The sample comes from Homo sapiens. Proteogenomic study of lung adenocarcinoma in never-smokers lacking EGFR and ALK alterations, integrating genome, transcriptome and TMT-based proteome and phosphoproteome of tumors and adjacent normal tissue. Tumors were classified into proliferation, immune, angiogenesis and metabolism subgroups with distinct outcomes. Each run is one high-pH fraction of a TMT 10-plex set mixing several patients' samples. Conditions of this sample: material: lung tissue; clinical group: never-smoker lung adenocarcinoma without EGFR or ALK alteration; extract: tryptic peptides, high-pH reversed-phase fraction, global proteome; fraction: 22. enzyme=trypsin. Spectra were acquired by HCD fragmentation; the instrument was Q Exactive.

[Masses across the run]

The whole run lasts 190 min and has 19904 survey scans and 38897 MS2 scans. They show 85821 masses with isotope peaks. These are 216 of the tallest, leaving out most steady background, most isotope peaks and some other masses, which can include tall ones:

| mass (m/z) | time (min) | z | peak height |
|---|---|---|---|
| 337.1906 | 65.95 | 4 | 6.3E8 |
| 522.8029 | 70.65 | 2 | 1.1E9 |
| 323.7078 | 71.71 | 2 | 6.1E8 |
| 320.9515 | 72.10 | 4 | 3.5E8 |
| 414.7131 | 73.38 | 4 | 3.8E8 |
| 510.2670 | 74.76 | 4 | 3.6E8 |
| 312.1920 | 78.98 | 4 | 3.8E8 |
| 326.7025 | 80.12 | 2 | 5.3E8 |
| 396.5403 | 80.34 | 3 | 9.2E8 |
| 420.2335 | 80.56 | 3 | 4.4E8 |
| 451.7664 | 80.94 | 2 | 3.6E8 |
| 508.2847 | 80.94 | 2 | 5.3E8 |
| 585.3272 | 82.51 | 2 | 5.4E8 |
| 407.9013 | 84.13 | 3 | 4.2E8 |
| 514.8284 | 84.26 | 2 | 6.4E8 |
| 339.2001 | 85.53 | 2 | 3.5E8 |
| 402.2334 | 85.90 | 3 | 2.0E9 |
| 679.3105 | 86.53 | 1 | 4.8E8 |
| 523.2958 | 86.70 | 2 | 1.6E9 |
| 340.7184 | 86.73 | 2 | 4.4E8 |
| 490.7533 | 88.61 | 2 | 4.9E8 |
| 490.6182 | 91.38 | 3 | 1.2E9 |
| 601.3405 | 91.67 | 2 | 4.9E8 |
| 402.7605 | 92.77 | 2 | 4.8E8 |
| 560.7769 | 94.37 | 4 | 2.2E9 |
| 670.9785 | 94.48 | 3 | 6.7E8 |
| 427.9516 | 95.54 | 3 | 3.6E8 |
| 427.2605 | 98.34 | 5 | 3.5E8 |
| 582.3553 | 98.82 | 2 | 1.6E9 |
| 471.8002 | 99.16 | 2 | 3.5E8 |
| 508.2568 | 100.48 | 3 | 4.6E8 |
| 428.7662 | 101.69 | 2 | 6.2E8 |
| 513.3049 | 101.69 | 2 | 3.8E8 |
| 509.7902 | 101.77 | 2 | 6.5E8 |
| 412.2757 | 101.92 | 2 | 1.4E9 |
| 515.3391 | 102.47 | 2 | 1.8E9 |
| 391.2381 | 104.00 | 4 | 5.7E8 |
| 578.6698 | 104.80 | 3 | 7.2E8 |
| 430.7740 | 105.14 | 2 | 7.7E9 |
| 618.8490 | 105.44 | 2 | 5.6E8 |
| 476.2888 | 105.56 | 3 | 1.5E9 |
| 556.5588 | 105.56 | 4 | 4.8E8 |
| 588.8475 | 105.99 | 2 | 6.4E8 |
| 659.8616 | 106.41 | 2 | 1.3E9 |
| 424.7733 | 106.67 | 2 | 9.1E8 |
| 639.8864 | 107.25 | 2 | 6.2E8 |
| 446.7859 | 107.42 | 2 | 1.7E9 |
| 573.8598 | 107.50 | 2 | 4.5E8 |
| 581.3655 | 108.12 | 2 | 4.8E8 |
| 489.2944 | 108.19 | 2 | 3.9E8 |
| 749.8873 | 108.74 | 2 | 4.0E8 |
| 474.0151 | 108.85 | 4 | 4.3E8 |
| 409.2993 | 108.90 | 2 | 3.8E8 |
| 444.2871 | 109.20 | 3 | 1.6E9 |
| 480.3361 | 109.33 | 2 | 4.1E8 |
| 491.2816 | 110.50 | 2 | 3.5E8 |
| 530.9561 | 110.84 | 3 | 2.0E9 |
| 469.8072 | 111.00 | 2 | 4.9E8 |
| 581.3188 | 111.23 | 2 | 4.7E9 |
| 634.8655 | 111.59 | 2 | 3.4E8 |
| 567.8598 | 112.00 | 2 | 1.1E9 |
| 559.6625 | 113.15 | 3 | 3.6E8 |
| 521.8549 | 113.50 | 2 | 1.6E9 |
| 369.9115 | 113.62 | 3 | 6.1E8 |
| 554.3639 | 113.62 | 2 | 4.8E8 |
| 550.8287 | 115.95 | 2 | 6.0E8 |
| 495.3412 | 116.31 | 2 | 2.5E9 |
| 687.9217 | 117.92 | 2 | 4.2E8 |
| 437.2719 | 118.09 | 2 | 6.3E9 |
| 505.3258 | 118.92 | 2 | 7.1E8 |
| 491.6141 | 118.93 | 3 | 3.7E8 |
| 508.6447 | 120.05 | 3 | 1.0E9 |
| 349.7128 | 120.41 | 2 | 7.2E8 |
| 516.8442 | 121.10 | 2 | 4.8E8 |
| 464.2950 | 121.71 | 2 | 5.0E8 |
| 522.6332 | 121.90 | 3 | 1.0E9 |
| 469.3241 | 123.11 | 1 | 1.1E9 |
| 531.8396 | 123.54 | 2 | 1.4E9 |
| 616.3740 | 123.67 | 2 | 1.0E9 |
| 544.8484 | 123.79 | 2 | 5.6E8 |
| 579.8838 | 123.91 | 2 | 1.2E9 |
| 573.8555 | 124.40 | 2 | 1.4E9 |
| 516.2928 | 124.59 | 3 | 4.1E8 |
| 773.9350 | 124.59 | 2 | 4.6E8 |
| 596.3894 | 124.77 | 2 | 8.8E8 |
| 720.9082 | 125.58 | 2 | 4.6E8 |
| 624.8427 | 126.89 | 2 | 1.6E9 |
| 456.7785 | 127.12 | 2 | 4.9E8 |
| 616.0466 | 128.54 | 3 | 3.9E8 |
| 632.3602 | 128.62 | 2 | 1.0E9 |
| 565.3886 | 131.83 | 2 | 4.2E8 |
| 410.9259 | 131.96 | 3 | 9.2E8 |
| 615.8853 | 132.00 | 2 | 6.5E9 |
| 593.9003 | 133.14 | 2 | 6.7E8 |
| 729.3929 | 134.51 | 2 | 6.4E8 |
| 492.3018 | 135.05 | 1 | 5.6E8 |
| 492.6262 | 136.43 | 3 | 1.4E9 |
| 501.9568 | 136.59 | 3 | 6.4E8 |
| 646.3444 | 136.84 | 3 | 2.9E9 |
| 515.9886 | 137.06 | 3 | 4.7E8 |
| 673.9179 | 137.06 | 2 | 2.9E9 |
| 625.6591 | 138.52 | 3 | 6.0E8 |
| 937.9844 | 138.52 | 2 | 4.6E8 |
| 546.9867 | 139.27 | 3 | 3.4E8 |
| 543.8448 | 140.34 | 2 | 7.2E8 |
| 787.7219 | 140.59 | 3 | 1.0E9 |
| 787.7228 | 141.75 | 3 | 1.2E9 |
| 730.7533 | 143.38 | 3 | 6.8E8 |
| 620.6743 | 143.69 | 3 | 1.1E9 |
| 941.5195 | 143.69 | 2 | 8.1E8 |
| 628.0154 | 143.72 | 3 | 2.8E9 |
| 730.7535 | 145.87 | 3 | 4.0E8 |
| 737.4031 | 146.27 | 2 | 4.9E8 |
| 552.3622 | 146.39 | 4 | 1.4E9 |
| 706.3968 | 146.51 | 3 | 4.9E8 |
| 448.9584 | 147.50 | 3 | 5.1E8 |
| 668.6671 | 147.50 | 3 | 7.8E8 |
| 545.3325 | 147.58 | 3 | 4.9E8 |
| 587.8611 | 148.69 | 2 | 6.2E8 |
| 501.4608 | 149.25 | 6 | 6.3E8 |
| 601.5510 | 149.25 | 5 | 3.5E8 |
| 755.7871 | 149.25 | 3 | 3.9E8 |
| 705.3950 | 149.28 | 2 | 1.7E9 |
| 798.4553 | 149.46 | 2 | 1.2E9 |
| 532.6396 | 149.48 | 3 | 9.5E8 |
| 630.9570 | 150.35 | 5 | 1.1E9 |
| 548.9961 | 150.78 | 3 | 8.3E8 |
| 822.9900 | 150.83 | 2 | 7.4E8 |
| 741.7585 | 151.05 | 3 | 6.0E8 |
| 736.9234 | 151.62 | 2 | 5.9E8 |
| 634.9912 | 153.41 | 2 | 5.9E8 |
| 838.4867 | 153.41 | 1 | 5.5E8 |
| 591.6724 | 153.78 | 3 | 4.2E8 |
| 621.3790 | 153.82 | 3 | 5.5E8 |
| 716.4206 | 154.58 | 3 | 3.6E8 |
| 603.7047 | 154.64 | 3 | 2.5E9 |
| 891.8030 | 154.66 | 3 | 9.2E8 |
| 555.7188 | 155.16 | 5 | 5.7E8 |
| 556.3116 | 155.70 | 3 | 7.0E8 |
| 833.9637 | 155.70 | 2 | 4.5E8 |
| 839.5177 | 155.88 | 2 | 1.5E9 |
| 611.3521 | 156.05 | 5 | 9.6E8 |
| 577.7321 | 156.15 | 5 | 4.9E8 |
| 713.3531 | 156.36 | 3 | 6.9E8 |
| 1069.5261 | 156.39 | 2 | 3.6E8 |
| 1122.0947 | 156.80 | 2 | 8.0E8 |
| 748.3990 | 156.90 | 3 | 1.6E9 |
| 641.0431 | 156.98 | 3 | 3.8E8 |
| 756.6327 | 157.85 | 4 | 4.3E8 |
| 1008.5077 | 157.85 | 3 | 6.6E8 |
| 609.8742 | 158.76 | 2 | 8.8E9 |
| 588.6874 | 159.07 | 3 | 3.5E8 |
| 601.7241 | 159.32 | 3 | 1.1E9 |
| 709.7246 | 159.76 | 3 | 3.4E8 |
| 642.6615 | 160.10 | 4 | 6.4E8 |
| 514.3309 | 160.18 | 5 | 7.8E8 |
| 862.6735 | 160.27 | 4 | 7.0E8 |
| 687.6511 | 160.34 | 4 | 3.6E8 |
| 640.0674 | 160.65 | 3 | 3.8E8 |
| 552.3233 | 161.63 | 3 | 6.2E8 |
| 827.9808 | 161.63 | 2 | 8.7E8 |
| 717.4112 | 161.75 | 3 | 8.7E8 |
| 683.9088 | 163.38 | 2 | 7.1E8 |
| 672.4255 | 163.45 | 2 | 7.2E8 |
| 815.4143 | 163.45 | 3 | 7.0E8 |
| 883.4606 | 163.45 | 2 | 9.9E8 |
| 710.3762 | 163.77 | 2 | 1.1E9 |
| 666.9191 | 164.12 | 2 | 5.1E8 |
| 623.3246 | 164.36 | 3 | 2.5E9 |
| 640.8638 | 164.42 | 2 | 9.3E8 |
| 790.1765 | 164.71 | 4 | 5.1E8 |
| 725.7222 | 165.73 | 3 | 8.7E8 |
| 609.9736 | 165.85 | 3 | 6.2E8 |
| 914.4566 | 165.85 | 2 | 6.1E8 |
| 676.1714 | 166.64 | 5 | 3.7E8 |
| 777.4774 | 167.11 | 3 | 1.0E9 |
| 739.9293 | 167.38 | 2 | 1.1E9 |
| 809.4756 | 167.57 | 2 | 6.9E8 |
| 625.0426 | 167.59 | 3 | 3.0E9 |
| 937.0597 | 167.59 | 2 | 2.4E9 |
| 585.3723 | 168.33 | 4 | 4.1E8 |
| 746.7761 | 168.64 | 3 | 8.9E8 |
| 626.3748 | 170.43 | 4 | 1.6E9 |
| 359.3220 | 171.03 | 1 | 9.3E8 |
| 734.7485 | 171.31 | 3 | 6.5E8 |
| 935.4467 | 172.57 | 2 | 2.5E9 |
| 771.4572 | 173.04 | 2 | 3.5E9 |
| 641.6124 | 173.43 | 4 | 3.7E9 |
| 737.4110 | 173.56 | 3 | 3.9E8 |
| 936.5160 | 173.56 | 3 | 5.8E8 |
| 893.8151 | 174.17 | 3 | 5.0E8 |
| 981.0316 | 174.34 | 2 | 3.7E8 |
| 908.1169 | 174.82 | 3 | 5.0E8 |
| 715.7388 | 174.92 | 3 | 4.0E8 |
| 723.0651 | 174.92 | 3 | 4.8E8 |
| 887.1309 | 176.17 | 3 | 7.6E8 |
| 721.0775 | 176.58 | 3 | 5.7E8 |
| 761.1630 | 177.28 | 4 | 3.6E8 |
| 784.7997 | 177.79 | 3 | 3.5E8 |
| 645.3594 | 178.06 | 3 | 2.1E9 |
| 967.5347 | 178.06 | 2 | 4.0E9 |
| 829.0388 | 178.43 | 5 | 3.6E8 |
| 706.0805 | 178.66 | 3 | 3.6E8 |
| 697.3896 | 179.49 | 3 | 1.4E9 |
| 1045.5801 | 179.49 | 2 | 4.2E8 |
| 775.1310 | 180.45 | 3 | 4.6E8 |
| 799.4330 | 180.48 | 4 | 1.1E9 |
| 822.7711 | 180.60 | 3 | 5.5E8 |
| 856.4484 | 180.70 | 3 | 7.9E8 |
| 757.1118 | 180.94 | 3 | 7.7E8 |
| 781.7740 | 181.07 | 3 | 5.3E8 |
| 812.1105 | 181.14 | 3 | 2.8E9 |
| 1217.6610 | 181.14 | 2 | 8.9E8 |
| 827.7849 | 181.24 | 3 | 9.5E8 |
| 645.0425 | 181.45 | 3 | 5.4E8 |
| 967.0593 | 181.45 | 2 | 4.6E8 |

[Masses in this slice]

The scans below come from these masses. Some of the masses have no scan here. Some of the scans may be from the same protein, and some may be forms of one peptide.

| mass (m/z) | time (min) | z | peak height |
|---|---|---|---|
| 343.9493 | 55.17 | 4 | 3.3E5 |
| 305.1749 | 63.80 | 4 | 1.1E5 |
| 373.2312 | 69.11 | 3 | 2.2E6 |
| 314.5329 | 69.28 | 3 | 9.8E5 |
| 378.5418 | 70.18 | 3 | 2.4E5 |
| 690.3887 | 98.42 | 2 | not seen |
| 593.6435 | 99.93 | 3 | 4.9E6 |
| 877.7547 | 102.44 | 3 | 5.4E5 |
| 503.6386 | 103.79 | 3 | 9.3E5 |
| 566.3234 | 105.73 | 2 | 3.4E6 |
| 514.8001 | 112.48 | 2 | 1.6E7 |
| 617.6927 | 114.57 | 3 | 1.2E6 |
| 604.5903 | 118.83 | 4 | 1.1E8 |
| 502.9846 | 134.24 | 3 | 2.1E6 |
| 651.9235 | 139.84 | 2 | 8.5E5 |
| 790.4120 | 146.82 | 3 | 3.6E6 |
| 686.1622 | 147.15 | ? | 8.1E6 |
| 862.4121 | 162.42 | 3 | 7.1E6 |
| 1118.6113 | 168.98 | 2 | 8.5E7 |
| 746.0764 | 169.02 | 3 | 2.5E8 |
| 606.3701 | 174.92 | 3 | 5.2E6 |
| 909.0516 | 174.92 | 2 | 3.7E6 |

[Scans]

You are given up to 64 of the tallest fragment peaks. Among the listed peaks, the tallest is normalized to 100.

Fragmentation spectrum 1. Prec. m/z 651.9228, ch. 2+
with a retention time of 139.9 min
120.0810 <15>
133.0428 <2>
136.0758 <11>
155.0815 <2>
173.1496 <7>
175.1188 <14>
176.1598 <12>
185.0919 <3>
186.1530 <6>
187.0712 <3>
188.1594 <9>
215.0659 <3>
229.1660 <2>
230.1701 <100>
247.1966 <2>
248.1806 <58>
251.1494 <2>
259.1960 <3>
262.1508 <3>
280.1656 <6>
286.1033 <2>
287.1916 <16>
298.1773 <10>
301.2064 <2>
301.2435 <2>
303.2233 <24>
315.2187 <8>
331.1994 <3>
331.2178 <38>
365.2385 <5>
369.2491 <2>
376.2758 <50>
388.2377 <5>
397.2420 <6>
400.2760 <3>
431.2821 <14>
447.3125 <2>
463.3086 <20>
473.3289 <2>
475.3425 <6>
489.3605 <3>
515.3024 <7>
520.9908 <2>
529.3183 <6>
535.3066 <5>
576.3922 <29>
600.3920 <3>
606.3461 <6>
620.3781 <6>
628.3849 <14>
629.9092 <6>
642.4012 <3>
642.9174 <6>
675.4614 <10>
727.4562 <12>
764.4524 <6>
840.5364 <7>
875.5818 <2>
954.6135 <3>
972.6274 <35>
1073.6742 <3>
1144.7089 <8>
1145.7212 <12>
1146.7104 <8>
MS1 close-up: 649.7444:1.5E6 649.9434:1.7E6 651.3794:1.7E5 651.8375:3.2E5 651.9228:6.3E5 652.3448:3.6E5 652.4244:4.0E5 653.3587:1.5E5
Top hit: [+229.1629]-TPSLVLSK[+229.1629] [secure, 99%]
From: MICAL-like protein 2 (MICALL2, Q8IY33)
Peaks accounted for: {"376.2758": "y1+", "463.3086": "y2+", "576.3922": "y3+", "675.4614": "y4+", "875.5818": "y6+", "972.6274": "y7+", "331.2178": "b1+", "515.3024": "b3+", "628.3849": "b4+", "727.4562": "b5+", "840.5364": "b6+", "954.6135": "y7-H2O+", "303.2233": "a1+", "400.2760": "a2+", "600.3920": "a4+", "642.9174": "parent-H2O++", "280.1656": "int PSL-H2O", "298.1773": "int PSL", "397.2420": "int PSLV", "230.1701": "intact tag"}

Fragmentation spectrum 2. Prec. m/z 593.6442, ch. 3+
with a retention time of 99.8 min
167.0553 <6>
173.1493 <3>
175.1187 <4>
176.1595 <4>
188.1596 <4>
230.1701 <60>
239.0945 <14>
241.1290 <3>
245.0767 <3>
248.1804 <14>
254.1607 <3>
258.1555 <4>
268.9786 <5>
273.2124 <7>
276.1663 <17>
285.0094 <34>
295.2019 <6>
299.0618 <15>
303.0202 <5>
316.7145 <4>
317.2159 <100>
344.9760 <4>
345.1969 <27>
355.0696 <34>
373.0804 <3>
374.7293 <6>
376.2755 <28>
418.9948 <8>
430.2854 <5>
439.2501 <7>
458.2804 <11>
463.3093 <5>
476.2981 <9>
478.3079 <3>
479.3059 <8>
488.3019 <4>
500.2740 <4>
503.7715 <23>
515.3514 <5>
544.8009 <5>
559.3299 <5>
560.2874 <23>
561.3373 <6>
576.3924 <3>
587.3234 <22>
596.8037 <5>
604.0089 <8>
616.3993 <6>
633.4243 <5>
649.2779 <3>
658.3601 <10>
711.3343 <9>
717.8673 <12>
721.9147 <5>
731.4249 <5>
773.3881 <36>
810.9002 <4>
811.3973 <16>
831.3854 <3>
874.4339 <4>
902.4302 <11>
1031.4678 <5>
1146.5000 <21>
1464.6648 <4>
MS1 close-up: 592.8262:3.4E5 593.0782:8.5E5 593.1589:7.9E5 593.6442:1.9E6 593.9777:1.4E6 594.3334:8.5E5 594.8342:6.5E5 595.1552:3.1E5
Top hit: [+229.1629]-DLEADEEDTRK[+229.1629] [secure, 99%]
From: Eukaryotic translation initiation factor 2 subunit 2 (EIF2S2, P20042)
Peaks accounted for: {"376.2755": "y1+", "633.4243": "y3+", "317.2159": "y3++", "374.7293": "y4++", "439.2501": "y5++", "503.7715": "y6++", "596.8037": "y8++", "717.8673": "y10++", "345.1969": "b1+", "458.2804": "b2+", "587.3234": "b3+", "658.3601": "b4+", "773.3881": "b5+", "902.4302": "b6+", "1031.4678": "b7+", "1146.5000": "b8+", "515.3514": "y2-NH3+", "616.3993": "y3-NH3+", "731.4249": "y4-NH3+", "430.2854": "a2+", "559.3299": "a3+", "874.4339": "a6+", "245.0767": "int DE", "258.1555": "int TR", "230.1701": "intact tag"}

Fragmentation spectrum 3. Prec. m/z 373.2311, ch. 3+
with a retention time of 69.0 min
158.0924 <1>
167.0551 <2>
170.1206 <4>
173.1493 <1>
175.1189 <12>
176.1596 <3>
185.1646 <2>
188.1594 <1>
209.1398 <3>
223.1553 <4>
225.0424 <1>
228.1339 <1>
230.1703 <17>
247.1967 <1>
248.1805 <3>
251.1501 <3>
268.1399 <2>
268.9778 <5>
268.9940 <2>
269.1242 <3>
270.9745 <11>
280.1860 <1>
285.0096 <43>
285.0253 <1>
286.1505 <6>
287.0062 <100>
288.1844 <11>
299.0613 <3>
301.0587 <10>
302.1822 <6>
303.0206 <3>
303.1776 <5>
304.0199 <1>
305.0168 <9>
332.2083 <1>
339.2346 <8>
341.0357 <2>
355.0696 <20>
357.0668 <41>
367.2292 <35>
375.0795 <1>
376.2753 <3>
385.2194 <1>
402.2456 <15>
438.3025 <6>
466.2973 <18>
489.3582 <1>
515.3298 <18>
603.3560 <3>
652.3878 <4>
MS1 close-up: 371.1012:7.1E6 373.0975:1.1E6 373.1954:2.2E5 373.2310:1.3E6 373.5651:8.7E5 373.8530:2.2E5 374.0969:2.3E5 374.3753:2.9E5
Top hit: [+229.1629]-HVHLVQR [secure, 99%]
From: MICAL-like protein 2 (MICALL2, Q8IY33) (or a close relative)
Peaks accounted for: {"175.1189": "y1+", "303.1776": "y2+", "402.2456": "y3+", "515.3298": "y4+", "652.3878": "y5+", "367.2292": "b1+", "466.2973": "b2+", "603.3560": "b3+", "302.1822": "b3++", "158.0924": "y1-NH3+", "286.1505": "y2-NH3+", "385.2194": "y3-NH3+", "339.2346": "a1+", "438.3025": "a2+", "230.1703": "intact tag"}

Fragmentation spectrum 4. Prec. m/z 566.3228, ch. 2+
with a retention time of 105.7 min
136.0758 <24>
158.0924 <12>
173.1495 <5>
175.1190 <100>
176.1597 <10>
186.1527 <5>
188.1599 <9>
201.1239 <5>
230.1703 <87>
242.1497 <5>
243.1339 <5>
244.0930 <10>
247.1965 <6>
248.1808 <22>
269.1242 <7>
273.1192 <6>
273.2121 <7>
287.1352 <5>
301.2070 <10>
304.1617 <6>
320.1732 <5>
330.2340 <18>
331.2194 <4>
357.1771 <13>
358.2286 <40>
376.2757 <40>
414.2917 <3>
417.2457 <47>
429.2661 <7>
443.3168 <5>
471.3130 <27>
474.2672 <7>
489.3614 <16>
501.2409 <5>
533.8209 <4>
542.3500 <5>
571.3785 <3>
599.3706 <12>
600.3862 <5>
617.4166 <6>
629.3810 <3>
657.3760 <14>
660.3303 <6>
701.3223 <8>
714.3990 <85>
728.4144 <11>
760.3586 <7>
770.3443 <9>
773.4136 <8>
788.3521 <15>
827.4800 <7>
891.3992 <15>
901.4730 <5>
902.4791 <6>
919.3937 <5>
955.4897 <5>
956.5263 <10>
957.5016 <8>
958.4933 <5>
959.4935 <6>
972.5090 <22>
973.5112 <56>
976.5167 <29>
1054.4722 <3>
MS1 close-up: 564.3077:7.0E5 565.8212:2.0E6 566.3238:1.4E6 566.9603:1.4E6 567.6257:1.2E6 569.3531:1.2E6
Top hit: [+229.1629]-QLQDIER as its M+1 isotope [secure, 98%]
From: MICAL-like protein 2 (MICALL2, Q8IY33)
Peaks accounted for: {"175.1190": "y1+", "304.1617": "y2+", "417.2457": "y3+", "660.3303": "y5+", "773.4136": "y6+", "358.2286": "b1+", "471.3130": "b2+", "599.3706": "b3+", "714.3990": "b4+", "827.4800": "b5+", "956.5263": "b6+", "158.0924": "y1-NH3+", "287.1352": "y2-NH3+", "330.2340": "a1+", "443.3168": "a2+", "571.3785": "a3+", "242.1497": "int LQ", "243.1339": "int IE", "244.0930": "int QD", "357.1771": "int LQD", "230.1703": "intact tag"}

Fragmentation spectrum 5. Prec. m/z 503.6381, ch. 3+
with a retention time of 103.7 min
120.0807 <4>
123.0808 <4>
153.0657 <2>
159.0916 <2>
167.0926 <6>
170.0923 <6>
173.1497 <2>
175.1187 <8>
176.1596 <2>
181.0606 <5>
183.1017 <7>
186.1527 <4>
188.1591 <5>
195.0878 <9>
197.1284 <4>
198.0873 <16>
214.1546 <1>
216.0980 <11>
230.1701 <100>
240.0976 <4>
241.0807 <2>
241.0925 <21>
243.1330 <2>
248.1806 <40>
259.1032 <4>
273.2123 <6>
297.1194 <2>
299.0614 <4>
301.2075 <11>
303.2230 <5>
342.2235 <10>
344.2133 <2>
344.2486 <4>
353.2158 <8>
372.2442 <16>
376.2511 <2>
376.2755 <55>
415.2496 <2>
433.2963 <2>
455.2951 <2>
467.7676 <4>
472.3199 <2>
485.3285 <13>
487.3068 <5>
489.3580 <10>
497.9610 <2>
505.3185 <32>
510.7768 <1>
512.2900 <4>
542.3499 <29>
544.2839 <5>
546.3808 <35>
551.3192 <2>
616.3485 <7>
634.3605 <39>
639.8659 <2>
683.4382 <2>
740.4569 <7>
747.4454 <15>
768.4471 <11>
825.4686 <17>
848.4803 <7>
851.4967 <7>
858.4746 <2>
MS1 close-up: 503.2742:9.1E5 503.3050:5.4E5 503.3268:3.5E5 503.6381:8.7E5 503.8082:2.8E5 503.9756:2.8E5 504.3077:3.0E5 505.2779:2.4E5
Top hit: [+229.1629]-AALGPEGHGIK[+229.1629] as its M+1 isotope [secure, 99%]
From: Pyruvate kinase PKLR (PKLR, P30613)
Peaks accounted for: {"376.2755": "y1+", "489.3580": "y2+", "546.3808": "y3+", "683.4382": "y4+", "342.2235": "y4++", "740.4569": "y5+", "512.2900": "y8++", "301.2075": "b1+", "372.2442": "b2+", "485.3285": "b3+", "542.3499": "b4+", "768.4471": "b6+", "825.4686": "b7+", "851.4967": "y6-H2O+", "273.2123": "a1+", "344.2486": "a2+", "230.1701": "intact tag"}

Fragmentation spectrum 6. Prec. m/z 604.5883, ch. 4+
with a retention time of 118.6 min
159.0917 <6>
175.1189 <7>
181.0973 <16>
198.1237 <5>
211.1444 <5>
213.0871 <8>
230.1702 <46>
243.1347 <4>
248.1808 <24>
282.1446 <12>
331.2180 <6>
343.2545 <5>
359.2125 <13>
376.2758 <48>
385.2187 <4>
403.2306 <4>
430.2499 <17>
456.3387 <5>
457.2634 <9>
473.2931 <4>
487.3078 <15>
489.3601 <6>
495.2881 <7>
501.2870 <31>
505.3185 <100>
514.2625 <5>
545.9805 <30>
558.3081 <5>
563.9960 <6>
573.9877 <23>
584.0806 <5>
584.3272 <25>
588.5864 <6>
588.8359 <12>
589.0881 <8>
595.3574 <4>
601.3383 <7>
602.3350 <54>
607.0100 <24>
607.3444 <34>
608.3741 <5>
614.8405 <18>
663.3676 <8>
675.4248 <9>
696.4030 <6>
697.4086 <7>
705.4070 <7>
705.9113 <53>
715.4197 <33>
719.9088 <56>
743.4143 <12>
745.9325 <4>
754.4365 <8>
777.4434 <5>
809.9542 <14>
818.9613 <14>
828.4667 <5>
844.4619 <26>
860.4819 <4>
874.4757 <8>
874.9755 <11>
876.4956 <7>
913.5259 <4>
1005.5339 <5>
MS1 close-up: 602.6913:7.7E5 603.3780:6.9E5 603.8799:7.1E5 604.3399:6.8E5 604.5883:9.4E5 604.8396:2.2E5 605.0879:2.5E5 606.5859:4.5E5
Top hit: [+229.1629]-EAATLEVERPLPM[+15.9949]EVEK[+229.1629] [secure, 99%]
From: Hepatoma-derived growth factor (HDGF, P51858)
Peaks accounted for: {"376.2758": "y1+", "505.3185": "y2+", "359.2125": "b1+", "430.2499": "b2+", "501.2870": "b3+", "602.3350": "b4+", "715.4197": "b5+", "844.4619": "b6+", "614.8405": "b9++", "663.3676": "b10++", "719.9088": "b11++", "487.3078": "y2-H2O+", "584.3272": "b4-H2O+", "697.4086": "b5-H2O+", "331.2180": "a1+", "473.2931": "a3+", "588.5864": "parent-CH4SO++++", "211.1444": "int PL", "243.1347": "int LE", "385.2187": "int VER", "514.2625": "int EVER", "230.1702": "intact tag", "588.8359": "parent-CH4SO++++ isotope", "589.0881": "parent-CH4SO++++ 2nd isotope"}

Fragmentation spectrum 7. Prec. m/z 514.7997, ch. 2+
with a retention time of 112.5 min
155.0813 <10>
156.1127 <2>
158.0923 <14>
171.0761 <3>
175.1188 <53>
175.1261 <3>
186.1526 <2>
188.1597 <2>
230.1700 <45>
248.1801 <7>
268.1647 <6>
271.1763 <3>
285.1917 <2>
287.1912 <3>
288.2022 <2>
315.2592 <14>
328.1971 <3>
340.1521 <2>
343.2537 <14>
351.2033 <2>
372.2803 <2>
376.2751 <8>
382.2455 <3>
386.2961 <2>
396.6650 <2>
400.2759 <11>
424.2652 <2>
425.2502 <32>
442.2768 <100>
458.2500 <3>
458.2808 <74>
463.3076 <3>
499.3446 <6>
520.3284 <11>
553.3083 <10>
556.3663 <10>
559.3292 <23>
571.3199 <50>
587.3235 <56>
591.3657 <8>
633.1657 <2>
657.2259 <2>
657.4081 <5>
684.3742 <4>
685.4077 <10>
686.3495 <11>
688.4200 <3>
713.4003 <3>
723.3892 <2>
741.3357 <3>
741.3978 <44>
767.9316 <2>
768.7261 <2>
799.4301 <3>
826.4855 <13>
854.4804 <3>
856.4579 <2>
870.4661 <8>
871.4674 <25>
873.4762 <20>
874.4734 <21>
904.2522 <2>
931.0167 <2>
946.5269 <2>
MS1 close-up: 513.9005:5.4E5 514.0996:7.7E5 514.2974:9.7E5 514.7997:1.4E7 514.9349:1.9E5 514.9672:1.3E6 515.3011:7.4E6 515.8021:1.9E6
Top hit: [+229.1629]-IDEPGLR [secure, 99%]
From: Xaa-Pro dipeptidase (PEPD, P12955)
Peaks accounted for: {"175.1188": "y1+", "288.2022": "y2+", "442.2768": "y4+", "571.3199": "y5+", "686.3495": "y6+", "343.2537": "b1+", "458.2808": "b2+", "587.3235": "b3+", "684.3742": "b4+", "741.3978": "b5+", "854.4804": "b6+", "158.0923": "y1-NH3+", "271.1763": "y2-NH3+", "328.1971": "y3-NH3+", "424.2652": "y4-H2O+", "425.2502": "y4-NH3+", "553.3083": "y5-H2O+", "723.3892": "b5-H2O+", "315.2592": "a1+", "559.3292": "a3+", "713.4003": "a5+", "826.4855": "a6+", "155.0813": "int PG", "268.1647": "int PGL", "230.1700": "intact tag"}

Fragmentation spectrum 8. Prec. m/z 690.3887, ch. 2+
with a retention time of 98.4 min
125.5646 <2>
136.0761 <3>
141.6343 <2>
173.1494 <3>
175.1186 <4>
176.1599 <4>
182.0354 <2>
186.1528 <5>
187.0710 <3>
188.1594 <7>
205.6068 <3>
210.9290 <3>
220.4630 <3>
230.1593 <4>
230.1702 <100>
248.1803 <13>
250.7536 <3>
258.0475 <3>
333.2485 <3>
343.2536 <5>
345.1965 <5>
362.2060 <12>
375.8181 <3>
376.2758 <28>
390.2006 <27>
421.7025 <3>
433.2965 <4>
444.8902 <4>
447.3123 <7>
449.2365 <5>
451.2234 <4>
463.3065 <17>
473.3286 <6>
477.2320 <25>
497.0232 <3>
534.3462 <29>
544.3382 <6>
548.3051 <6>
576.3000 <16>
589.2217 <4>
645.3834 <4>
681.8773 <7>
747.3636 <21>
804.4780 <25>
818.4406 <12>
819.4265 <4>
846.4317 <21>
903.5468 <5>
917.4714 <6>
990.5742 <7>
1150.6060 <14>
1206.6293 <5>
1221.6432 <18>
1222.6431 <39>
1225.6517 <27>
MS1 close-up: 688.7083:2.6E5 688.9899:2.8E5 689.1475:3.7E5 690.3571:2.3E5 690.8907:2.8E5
Top hit: [+229.1629]-C[+57.0215]SVNGVASK[+229.1629] [secure, 99%]
From: Methylcrotonoyl-CoA carboxylase subunit alpha, mitochondrial (MCCC1, Q96RQ3)
Peaks accounted for: {"376.2758": "y1+", "463.3065": "y2+", "534.3462": "y3+", "804.4780": "y6+", "903.5468": "y7+", "990.5742": "y8+", "390.2006": "b1+", "477.2320": "b2+", "576.3000": "b3+", "747.3636": "b5+", "846.4317": "b6+", "917.4714": "b7+", "362.2060": "a1+", "449.2365": "a2+", "548.3051": "a3+", "818.4406": "a6+", "681.8773": "parent-NH3++", "230.1702": "intact tag"}

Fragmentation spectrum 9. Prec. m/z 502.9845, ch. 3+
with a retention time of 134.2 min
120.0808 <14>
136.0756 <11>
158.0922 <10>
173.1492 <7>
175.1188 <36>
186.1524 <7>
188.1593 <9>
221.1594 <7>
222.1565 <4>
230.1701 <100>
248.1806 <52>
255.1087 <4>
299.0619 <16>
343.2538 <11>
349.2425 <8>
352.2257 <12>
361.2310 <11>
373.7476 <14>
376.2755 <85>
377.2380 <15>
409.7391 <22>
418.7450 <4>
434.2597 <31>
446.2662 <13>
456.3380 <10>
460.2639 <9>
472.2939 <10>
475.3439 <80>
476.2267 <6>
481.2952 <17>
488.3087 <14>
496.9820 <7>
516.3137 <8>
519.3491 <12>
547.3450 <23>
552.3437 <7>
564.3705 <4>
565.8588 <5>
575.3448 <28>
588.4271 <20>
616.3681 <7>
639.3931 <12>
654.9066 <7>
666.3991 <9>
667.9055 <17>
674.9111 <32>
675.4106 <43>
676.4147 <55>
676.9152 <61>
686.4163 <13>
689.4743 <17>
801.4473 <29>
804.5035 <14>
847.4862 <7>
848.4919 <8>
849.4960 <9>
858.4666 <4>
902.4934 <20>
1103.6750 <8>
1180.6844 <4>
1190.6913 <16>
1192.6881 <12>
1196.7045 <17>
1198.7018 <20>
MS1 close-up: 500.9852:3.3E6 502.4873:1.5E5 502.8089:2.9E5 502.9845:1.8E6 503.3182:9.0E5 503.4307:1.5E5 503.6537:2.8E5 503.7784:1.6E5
Top hit: [+229.1629]-FGLRDTIVK[+229.1629] [secure, 99%]
From: Type II inositol 1,4,5-trisphosphate 5-phosphatase (INPP5B, P32019)
Peaks accounted for: {"376.2755": "y1+", "475.3439": "y2+", "588.4271": "y3+", "689.4743": "y4+", "804.5035": "y5+", "565.8588": "y8++", "377.2380": "b1+", "434.2597": "b2+", "547.3450": "b3+", "352.2257": "b4++", "409.7391": "b5++", "460.2639": "b6++", "472.2939": "y6-NH3++", "686.4163": "b4-NH3+", "801.4473": "b5-NH3+", "902.4934": "b6-NH3+", "349.2425": "a1+", "519.3491": "a3+", "496.9820": "parent-H2O+++", "120.0808": "immonium F", "230.1701": "intact tag"}

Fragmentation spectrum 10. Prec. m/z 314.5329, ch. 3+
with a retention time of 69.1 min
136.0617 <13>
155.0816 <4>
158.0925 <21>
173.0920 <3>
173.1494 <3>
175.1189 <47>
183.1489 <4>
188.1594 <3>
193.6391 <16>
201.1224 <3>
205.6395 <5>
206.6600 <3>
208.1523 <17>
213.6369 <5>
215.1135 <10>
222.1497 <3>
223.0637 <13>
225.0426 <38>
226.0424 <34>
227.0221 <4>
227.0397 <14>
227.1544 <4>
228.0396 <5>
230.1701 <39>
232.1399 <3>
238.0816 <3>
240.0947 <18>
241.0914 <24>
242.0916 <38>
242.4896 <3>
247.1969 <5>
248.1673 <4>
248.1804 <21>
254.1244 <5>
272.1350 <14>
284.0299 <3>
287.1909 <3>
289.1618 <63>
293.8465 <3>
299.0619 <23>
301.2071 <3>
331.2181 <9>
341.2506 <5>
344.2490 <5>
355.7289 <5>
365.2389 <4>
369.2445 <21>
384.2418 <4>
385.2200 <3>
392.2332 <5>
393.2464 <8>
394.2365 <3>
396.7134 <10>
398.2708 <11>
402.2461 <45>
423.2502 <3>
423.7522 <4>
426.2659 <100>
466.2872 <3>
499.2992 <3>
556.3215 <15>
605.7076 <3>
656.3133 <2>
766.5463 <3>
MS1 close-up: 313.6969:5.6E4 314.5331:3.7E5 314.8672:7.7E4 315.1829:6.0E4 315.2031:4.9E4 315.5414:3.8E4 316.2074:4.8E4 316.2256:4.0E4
Top hit: [+229.1629]-RGPLGGR [secure, 99%]
From: Hepatoma-derived growth factor-related protein 2 (HDGFL2, Q7Z4V5)
Peaks accounted for: {"175.1189": "y1+", "232.1399": "y2+", "289.1618": "y3+", "402.2461": "y4+", "499.2992": "y5+", "556.3215": "y6+", "193.6391": "b1++", "222.1497": "b2++", "355.7289": "b5++", "384.2418": "b6++", "158.0925": "y1-NH3+", "215.1135": "y2-NH3+", "272.1350": "y3-NH3+", "385.2200": "y4-NH3+", "426.2659": "b2-NH3+", "213.6369": "b2-NH3++", "155.0816": "int GP", "230.1701": "intact tag"}

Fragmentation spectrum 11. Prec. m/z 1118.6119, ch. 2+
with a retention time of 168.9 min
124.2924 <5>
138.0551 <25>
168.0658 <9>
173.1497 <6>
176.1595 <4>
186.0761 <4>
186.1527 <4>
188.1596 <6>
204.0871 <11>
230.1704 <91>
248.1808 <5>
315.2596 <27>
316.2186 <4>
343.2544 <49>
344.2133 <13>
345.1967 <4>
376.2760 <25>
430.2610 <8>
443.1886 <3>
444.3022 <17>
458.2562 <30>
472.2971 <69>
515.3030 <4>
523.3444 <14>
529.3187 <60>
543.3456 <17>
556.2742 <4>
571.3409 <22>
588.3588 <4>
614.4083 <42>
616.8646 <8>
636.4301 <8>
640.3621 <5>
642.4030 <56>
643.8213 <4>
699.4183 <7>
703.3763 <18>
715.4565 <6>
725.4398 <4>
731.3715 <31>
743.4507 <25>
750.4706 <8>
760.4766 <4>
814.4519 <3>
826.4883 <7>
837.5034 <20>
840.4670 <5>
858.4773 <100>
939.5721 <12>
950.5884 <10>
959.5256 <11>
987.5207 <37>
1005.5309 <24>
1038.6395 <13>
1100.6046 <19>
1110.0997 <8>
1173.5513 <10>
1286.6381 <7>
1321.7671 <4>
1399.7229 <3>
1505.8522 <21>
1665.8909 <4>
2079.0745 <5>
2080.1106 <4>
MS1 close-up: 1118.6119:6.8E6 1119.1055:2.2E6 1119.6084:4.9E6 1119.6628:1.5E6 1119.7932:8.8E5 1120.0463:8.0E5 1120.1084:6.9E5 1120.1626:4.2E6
Top hit: [+229.1629]-NNLC[+57.0215]PSGSNIISNLFK[+229.1629] [secure, 99%]
From: CD81 antigen (CD81, P60033)
Peaks accounted for: {"376.2760": "y1+", "523.3444": "y2+", "636.4301": "y3+", "750.4706": "y4+", "837.5034": "y5+", "950.5884": "y6+", "1321.7671": "y10+", "1505.8522": "y12+", "1665.8909": "y13+", "344.2133": "b1+", "458.2562": "b2+", "571.3409": "b3+", "731.3715": "b4+", "1173.5513": "b9+", "1286.6381": "b10+", "1399.7229": "b11+", "316.2186": "a1+", "430.2610": "a2+", "543.3456": "a3+", "703.3763": "a4+", "1110.0997": "parent-NH3++", "443.1886": "int PSGSN", "556.2742": "int PSGSNI", "230.1704": "intact tag"}

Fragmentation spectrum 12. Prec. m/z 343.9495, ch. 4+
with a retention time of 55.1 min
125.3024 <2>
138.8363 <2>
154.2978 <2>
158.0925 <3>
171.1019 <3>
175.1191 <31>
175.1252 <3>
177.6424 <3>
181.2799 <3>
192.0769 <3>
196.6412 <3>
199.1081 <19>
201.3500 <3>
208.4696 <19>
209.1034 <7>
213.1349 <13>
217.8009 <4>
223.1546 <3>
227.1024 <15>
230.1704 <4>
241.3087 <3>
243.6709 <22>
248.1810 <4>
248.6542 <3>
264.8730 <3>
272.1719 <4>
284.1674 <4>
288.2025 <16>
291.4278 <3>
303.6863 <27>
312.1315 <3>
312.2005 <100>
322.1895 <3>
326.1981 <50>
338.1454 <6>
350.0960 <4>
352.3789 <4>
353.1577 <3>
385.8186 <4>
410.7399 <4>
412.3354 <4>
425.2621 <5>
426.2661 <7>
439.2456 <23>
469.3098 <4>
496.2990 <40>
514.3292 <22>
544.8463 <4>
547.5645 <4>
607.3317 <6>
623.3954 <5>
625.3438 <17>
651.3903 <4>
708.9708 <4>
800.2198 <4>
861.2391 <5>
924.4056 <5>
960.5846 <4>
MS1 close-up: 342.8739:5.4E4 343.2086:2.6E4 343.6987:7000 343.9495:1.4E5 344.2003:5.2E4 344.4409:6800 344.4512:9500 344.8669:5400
Top hit: [+229.1629]-RGAHPEAHLR [secure, 99%]
From: N-acetylglucosamine-6-phosphate deacetylase (AMDHD2, Q9Y303)
Peaks accounted for: {"175.1191": "y1+", "288.2025": "y2+", "425.2621": "y3+", "213.1349": "y3++", "496.2990": "y4+", "248.6542": "y4++", "625.3438": "y5+", "514.3292": "b3+", "651.3903": "b4+", "326.1981": "b4++", "217.8009": "b4+++", "439.2456": "b6++", "158.0925": "y1-NH3+", "607.3317": "y5-H2O+", "426.2661": "b2-NH3+", "623.3954": "a4+", "199.1081": "int PE-CO", "209.1034": "int AH", "227.1024": "int PE", "322.1895": "int AHL", "338.1454": "int EAH", "230.1704": "intact tag"}

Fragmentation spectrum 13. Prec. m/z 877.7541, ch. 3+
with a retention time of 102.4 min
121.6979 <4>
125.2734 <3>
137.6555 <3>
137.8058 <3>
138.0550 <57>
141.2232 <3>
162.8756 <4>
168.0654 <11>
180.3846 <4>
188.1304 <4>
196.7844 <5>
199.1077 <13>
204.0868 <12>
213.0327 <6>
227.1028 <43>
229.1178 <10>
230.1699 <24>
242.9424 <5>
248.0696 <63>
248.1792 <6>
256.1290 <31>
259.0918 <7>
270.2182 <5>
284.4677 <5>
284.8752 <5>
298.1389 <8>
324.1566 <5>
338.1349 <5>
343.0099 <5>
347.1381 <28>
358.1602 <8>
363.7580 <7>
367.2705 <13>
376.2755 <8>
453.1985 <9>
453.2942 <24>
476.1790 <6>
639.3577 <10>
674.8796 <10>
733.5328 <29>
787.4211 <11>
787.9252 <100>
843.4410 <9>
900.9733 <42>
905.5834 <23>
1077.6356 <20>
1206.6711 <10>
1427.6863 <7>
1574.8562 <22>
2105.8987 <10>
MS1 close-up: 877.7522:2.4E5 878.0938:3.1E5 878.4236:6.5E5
Top hit: SC[+57.0215]VEEPEPEPEAAEGDGDK[+229.1629]K[+229.1629] [secure, 99%]
From: Hepatoma-derived growth factor (HDGF, P51858)
Peaks accounted for: {"376.2755": "y1+", "733.5328": "y2+", "367.2705": "y2++", "905.5834": "y4+", "453.2942": "y4++", "1077.6356": "y6+", "1206.6711": "y7+", "639.3577": "y8++", "674.8796": "y9++", "787.9252": "y11++", "900.9733": "y13++", "248.0696": "b2+", "347.1381": "b3+", "476.1790": "b4+", "843.4410": "y12-H2O++", "199.1077": "int EP-CO", "227.1028": "int EP", "229.1178": "int VE", "259.0918": "int EE", "298.1389": "int PEA", "324.1566": "int PEP", "358.1602": "int VEE", "453.1985": "int EPEP", "230.1699": "intact tag"}

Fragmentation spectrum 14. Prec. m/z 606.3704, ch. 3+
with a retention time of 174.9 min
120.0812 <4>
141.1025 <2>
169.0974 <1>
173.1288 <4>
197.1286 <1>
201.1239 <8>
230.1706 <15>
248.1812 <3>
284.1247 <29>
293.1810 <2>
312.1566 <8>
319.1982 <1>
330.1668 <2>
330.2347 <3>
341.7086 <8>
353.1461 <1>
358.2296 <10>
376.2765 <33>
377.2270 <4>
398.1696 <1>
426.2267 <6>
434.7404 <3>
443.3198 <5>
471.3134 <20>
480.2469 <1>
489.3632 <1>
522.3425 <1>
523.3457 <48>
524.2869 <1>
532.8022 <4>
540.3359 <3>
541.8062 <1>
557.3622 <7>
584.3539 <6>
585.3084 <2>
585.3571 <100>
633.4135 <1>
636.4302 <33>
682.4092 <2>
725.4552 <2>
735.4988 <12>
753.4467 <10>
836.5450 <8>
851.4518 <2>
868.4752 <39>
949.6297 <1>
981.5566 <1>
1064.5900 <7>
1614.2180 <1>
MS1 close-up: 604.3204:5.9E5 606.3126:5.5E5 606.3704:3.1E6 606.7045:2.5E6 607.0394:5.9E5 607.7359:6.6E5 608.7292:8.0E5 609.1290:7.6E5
Top hit: [+229.1629]-GALNPADITVLFK[+229.1629] [secure, 99%]
From: Negative elongation factor C/D (NELFCD, Q8IXH7)
Peaks accounted for: {"376.2765": "y1+", "523.3457": "y2+", "636.4302": "y3+", "735.4988": "y4+", "836.5450": "y5+", "949.6297": "y6+", "358.2296": "b2+", "471.3134": "b3+", "585.3571": "b4+", "682.4092": "b5+", "753.4467": "b6+", "868.4752": "b7+", "981.5566": "b8+", "851.4518": "b7-NH3+", "1064.5900": "b9-H2O+", "330.2347": "a2+", "443.3198": "a3+", "557.3622": "a4+", "725.4552": "a6+", "141.1025": "int PA-CO", "169.0974": "int PA", "173.1288": "int TV-CO", "201.1239": "int TV", "284.1247": "int PAD", "312.1566": "int DIT-H2O", "330.1668": "int DIT", "398.1696": "int NPAD", "120.0812": "immonium F", "230.1706": "intact tag"}

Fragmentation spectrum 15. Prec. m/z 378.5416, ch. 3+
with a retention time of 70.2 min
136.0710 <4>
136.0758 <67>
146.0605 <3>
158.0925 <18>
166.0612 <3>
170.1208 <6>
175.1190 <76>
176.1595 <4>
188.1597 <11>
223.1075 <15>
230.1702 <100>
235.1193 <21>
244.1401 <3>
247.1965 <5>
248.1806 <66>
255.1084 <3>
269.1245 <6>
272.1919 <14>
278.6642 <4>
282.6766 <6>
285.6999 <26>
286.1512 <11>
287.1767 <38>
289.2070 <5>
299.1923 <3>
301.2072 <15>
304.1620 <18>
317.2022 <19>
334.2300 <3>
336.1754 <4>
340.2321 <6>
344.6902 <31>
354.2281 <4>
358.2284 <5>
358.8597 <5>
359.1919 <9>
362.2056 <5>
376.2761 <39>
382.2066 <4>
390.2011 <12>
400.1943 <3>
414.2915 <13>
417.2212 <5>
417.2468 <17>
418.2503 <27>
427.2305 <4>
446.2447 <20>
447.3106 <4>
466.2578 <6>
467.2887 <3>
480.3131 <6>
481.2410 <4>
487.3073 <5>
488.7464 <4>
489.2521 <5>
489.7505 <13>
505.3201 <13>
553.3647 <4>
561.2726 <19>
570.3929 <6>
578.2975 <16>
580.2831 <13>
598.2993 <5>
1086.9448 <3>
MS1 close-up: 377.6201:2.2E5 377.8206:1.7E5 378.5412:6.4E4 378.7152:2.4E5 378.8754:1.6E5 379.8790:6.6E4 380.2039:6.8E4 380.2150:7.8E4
Top hit: [+229.1629]-SEDRLER [secure, 99%]
From: Zinc finger protein 655 (ZNF655, Q8N720)
Peaks accounted for: {"175.1190": "y1+", "304.1620": "y2+", "417.2468": "y3+", "287.1767": "y4++", "344.6902": "y5++", "317.2022": "b1+", "446.2447": "b2+", "561.2726": "b3+", "359.1919": "b4++", "158.0925": "y1-NH3+", "286.1512": "y2-H2O+", "278.6642": "y4-NH3++", "336.1754": "y5-NH3++", "289.2070": "a1+", "418.2503": "a2+", "230.1702": "intact tag"}

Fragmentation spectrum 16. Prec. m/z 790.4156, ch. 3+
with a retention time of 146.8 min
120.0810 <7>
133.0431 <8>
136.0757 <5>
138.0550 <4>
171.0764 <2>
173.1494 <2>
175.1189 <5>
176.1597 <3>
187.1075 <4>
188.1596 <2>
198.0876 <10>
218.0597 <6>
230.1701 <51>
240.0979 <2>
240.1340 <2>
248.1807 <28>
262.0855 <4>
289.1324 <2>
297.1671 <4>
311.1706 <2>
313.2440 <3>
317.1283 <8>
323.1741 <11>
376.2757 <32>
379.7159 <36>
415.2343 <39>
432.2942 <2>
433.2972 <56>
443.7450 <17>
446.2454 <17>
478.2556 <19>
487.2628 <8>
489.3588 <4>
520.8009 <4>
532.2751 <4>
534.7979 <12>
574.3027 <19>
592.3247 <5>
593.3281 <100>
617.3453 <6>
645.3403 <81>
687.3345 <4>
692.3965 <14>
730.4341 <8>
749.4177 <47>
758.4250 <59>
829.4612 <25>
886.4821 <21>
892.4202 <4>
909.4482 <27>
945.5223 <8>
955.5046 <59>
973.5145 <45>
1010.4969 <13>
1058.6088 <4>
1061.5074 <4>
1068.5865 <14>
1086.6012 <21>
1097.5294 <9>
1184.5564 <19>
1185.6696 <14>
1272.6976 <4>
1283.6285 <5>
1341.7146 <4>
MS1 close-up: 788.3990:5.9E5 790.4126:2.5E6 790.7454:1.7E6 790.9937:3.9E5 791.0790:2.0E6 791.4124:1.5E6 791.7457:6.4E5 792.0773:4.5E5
Top hit: [+229.1629]-TDQALAGSLVSSTC[+57.0215]GVC[+57.0215]GK[+229.1629] [probable, 90%]
From: MICAL-like protein 2 (MICALL2, Q8IY33)
Peaks accounted for: {"376.2757": "y1+", "433.2972": "y2+", "593.3281": "y3+", "297.1671": "y3++", "692.3965": "y4+", "749.4177": "y5+", "909.4482": "y6+", "1010.4969": "y7+", "1097.5294": "y8+", "1184.5564": "y9+", "1283.6285": "y10+", "446.2454": "b2+", "574.3027": "b3+", "645.3403": "b4+", "758.4250": "b5+", "829.4612": "b6+", "886.4821": "b7+", "973.5145": "b8+", "1086.6012": "b9+", "1185.6696": "b10+", "1272.6976": "b11+", "892.4202": "y6-NH3+", "955.5046": "b8-H2O+", "1068.5865": "b9-H2O+", "1341.7146": "b12-H2O+", "617.3453": "a4+", "730.4341": "a5+", "945.5223": "a8+", "1058.6088": "a9+", "187.1075": "int VS", "218.0597": "int C[+57.0215]G", "262.0855": "int TC[+57.0215]", "317.1283": "int C[+57.0215]GV", "133.0431": "immonium C(cam)", "230.1701": "intact tag"}

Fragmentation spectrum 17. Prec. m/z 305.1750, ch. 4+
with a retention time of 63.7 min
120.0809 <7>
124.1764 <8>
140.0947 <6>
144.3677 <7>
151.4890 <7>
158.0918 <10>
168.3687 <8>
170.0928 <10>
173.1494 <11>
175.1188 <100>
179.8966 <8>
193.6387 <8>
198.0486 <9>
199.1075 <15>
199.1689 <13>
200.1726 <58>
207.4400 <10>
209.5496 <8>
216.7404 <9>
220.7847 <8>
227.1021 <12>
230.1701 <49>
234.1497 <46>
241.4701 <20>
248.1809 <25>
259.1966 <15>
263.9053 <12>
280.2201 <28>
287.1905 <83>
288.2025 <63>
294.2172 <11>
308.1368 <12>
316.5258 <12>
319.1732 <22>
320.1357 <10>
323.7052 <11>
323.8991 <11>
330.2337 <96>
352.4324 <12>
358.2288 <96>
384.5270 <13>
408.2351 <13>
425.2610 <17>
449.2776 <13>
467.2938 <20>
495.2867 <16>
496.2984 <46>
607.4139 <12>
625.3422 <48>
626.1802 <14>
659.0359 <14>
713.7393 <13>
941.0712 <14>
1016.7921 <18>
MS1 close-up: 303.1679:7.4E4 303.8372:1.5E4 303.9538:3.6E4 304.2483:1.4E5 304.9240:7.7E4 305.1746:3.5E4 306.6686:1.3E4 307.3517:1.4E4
Top hit: [+229.1629]-GAHPEAHLR as its M+1 isotope [secure, 99%]
From: N-acetylglucosamine-6-phosphate deacetylase (AMDHD2, Q9Y303)
Peaks accounted for: {"175.1188": "y1+", "288.2025": "y2+", "425.2610": "y3+", "496.2984": "y4+", "625.3422": "y5+", "241.4701": "y6+++", "287.1905": "b1+", "358.2288": "b2+", "495.2867": "b3+", "158.0918": "y1-NH3+", "408.2351": "y3-NH3+", "259.1966": "a1+", "330.2337": "a2+", "467.2938": "a3+", "199.1075": "int PE-CO", "227.1021": "int PE", "230.1701": "intact tag"}

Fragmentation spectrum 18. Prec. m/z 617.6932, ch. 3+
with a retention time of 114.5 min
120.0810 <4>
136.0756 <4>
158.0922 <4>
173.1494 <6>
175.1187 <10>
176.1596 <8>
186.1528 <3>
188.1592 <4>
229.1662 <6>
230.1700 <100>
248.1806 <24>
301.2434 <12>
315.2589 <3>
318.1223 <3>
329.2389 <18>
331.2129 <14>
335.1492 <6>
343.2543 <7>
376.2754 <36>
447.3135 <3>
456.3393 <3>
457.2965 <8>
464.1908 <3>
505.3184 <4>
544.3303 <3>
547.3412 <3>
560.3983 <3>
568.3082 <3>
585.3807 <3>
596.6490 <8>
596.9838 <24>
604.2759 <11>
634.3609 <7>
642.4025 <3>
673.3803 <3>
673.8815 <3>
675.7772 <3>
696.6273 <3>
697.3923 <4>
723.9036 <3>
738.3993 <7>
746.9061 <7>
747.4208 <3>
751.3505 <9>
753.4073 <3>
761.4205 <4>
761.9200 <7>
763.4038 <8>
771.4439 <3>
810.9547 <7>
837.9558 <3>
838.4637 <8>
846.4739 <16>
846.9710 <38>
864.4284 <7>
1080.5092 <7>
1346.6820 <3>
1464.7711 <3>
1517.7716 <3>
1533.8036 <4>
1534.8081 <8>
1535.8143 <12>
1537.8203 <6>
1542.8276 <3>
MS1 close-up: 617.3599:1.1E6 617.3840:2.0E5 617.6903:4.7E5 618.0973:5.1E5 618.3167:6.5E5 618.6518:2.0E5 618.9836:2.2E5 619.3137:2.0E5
Top hit: [+229.1629]-VQSWK[+229.1629]EEEK[+229.1629] as its M+1 isotope [secure, 99%]
From: MICAL-like protein 2 (MICALL2, Q8IY33)
Peaks accounted for: {"376.2754": "y1+", "505.3184": "y2+", "634.3609": "y3+", "763.4038": "y4+", "697.3923": "y7++", "761.4205": "y8++", "329.2389": "b1+", "457.2965": "b2+", "544.3303": "b3+", "673.3803": "b7++", "301.2434": "a1+", "230.1700": "intact tag", "673.8815": "b7++ isotope", "761.9200": "y8++ isotope"}

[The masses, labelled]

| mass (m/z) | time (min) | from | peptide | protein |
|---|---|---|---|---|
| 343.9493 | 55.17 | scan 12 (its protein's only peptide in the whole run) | [+229.1629]-RGAHPEAHLR | AMDHD2 (rests on one peptide) |
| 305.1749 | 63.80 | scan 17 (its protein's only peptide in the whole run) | [+229.1629]-GAHPEAHLR as its M+1 isotope | AMDHD2 (rests on one peptide) |
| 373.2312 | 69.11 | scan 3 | [+229.1629]-HVHLVQR | MICALL2 (or a close relative) |
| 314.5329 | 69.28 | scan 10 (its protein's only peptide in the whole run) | [+229.1629]-RGPLGGR | HDGFL2 (rests on one peptide) |
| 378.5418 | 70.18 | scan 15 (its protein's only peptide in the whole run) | [+229.1629]-SEDRLER | ZNF655 (rests on one peptide) |
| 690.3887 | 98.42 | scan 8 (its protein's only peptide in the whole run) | [+229.1629]-C[+57.0215]SVNGVASK[+229.1629] | MCCC1 (rests on one peptide) |
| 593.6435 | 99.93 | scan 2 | [+229.1629]-DLEADEEDTRK[+229.1629] | EIF2S2 |
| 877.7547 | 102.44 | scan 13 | SC[+57.0215]VEEPEPEPEAAEGDGDK[+229.1629]K[+229.1629] | HDGF |
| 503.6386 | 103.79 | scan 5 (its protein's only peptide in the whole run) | [+229.1629]-AALGPEGHGIK[+229.1629] as its M+1 isotope | PKLR (rests on one peptide) |
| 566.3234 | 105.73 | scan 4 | [+229.1629]-QLQDIER as its M+1 isotope | MICALL2 |
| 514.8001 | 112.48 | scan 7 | [+229.1629]-IDEPGLR | PEPD |
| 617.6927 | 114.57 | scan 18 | [+229.1629]-VQSWK[+229.1629]EEEK[+229.1629] as its M+1 isotope | MICALL2 |
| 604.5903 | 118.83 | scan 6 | [+229.1629]-EAATLEVERPLPM[+15.9949]EVEK[+229.1629] | HDGF |
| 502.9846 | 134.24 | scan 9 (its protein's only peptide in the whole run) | [+229.1629]-FGLRDTIVK[+229.1629] | INPP5B (rests on one peptide) |
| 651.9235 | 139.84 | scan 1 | [+229.1629]-TPSLVLSK[+229.1629] | MICALL2 |
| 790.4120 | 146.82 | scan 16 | [+229.1629]-TDQALAGSLVSSTC[+57.0215]GVC[+57.0215]GK[+229.1629] | MICALL2 |
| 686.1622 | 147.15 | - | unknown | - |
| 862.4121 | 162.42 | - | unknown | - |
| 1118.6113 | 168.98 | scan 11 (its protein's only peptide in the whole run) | [+229.1629]-NNLC[+57.0215]PSGSNIISNLFK[+229.1629] | CD81 (rests on one peptide) |
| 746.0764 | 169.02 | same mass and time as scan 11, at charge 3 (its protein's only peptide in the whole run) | [+229.1629]-NNLC[+57.0215]PSGSNIISNLFK[+229.1629] | CD81 (rests on one peptide) |
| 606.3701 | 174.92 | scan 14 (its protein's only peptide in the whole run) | [+229.1629]-GALNPADITVLFK[+229.1629] | NELFCD (rests on one peptide) |
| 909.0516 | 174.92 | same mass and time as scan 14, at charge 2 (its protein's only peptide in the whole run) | [+229.1629]-GALNPADITVLFK[+229.1629] | NELFCD (rests on one peptide) |

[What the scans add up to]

- Scans 1, 3, 4, 16 and 18: 5 peptides of MICAL-like protein 2 (MICALL2, Q8IY33). These scans cover residues 175-200, 438-445, 691-699 and 743-749 of its 904 residues. 1 of the peptides could also come from a close relative.
- Scans 6 and 13: 2 peptides of Hepatoma-derived growth factor (HDGF, P51858). These scans cover residues 107-126 and 181-197 of its 240 residues.
- Scans 12 and 17: 2 peptides of N-acetylglucosamine-6-phosphate deacetylase (AMDHD2, Q9Y303). These scans cover residues 152-161 of its 409 residues.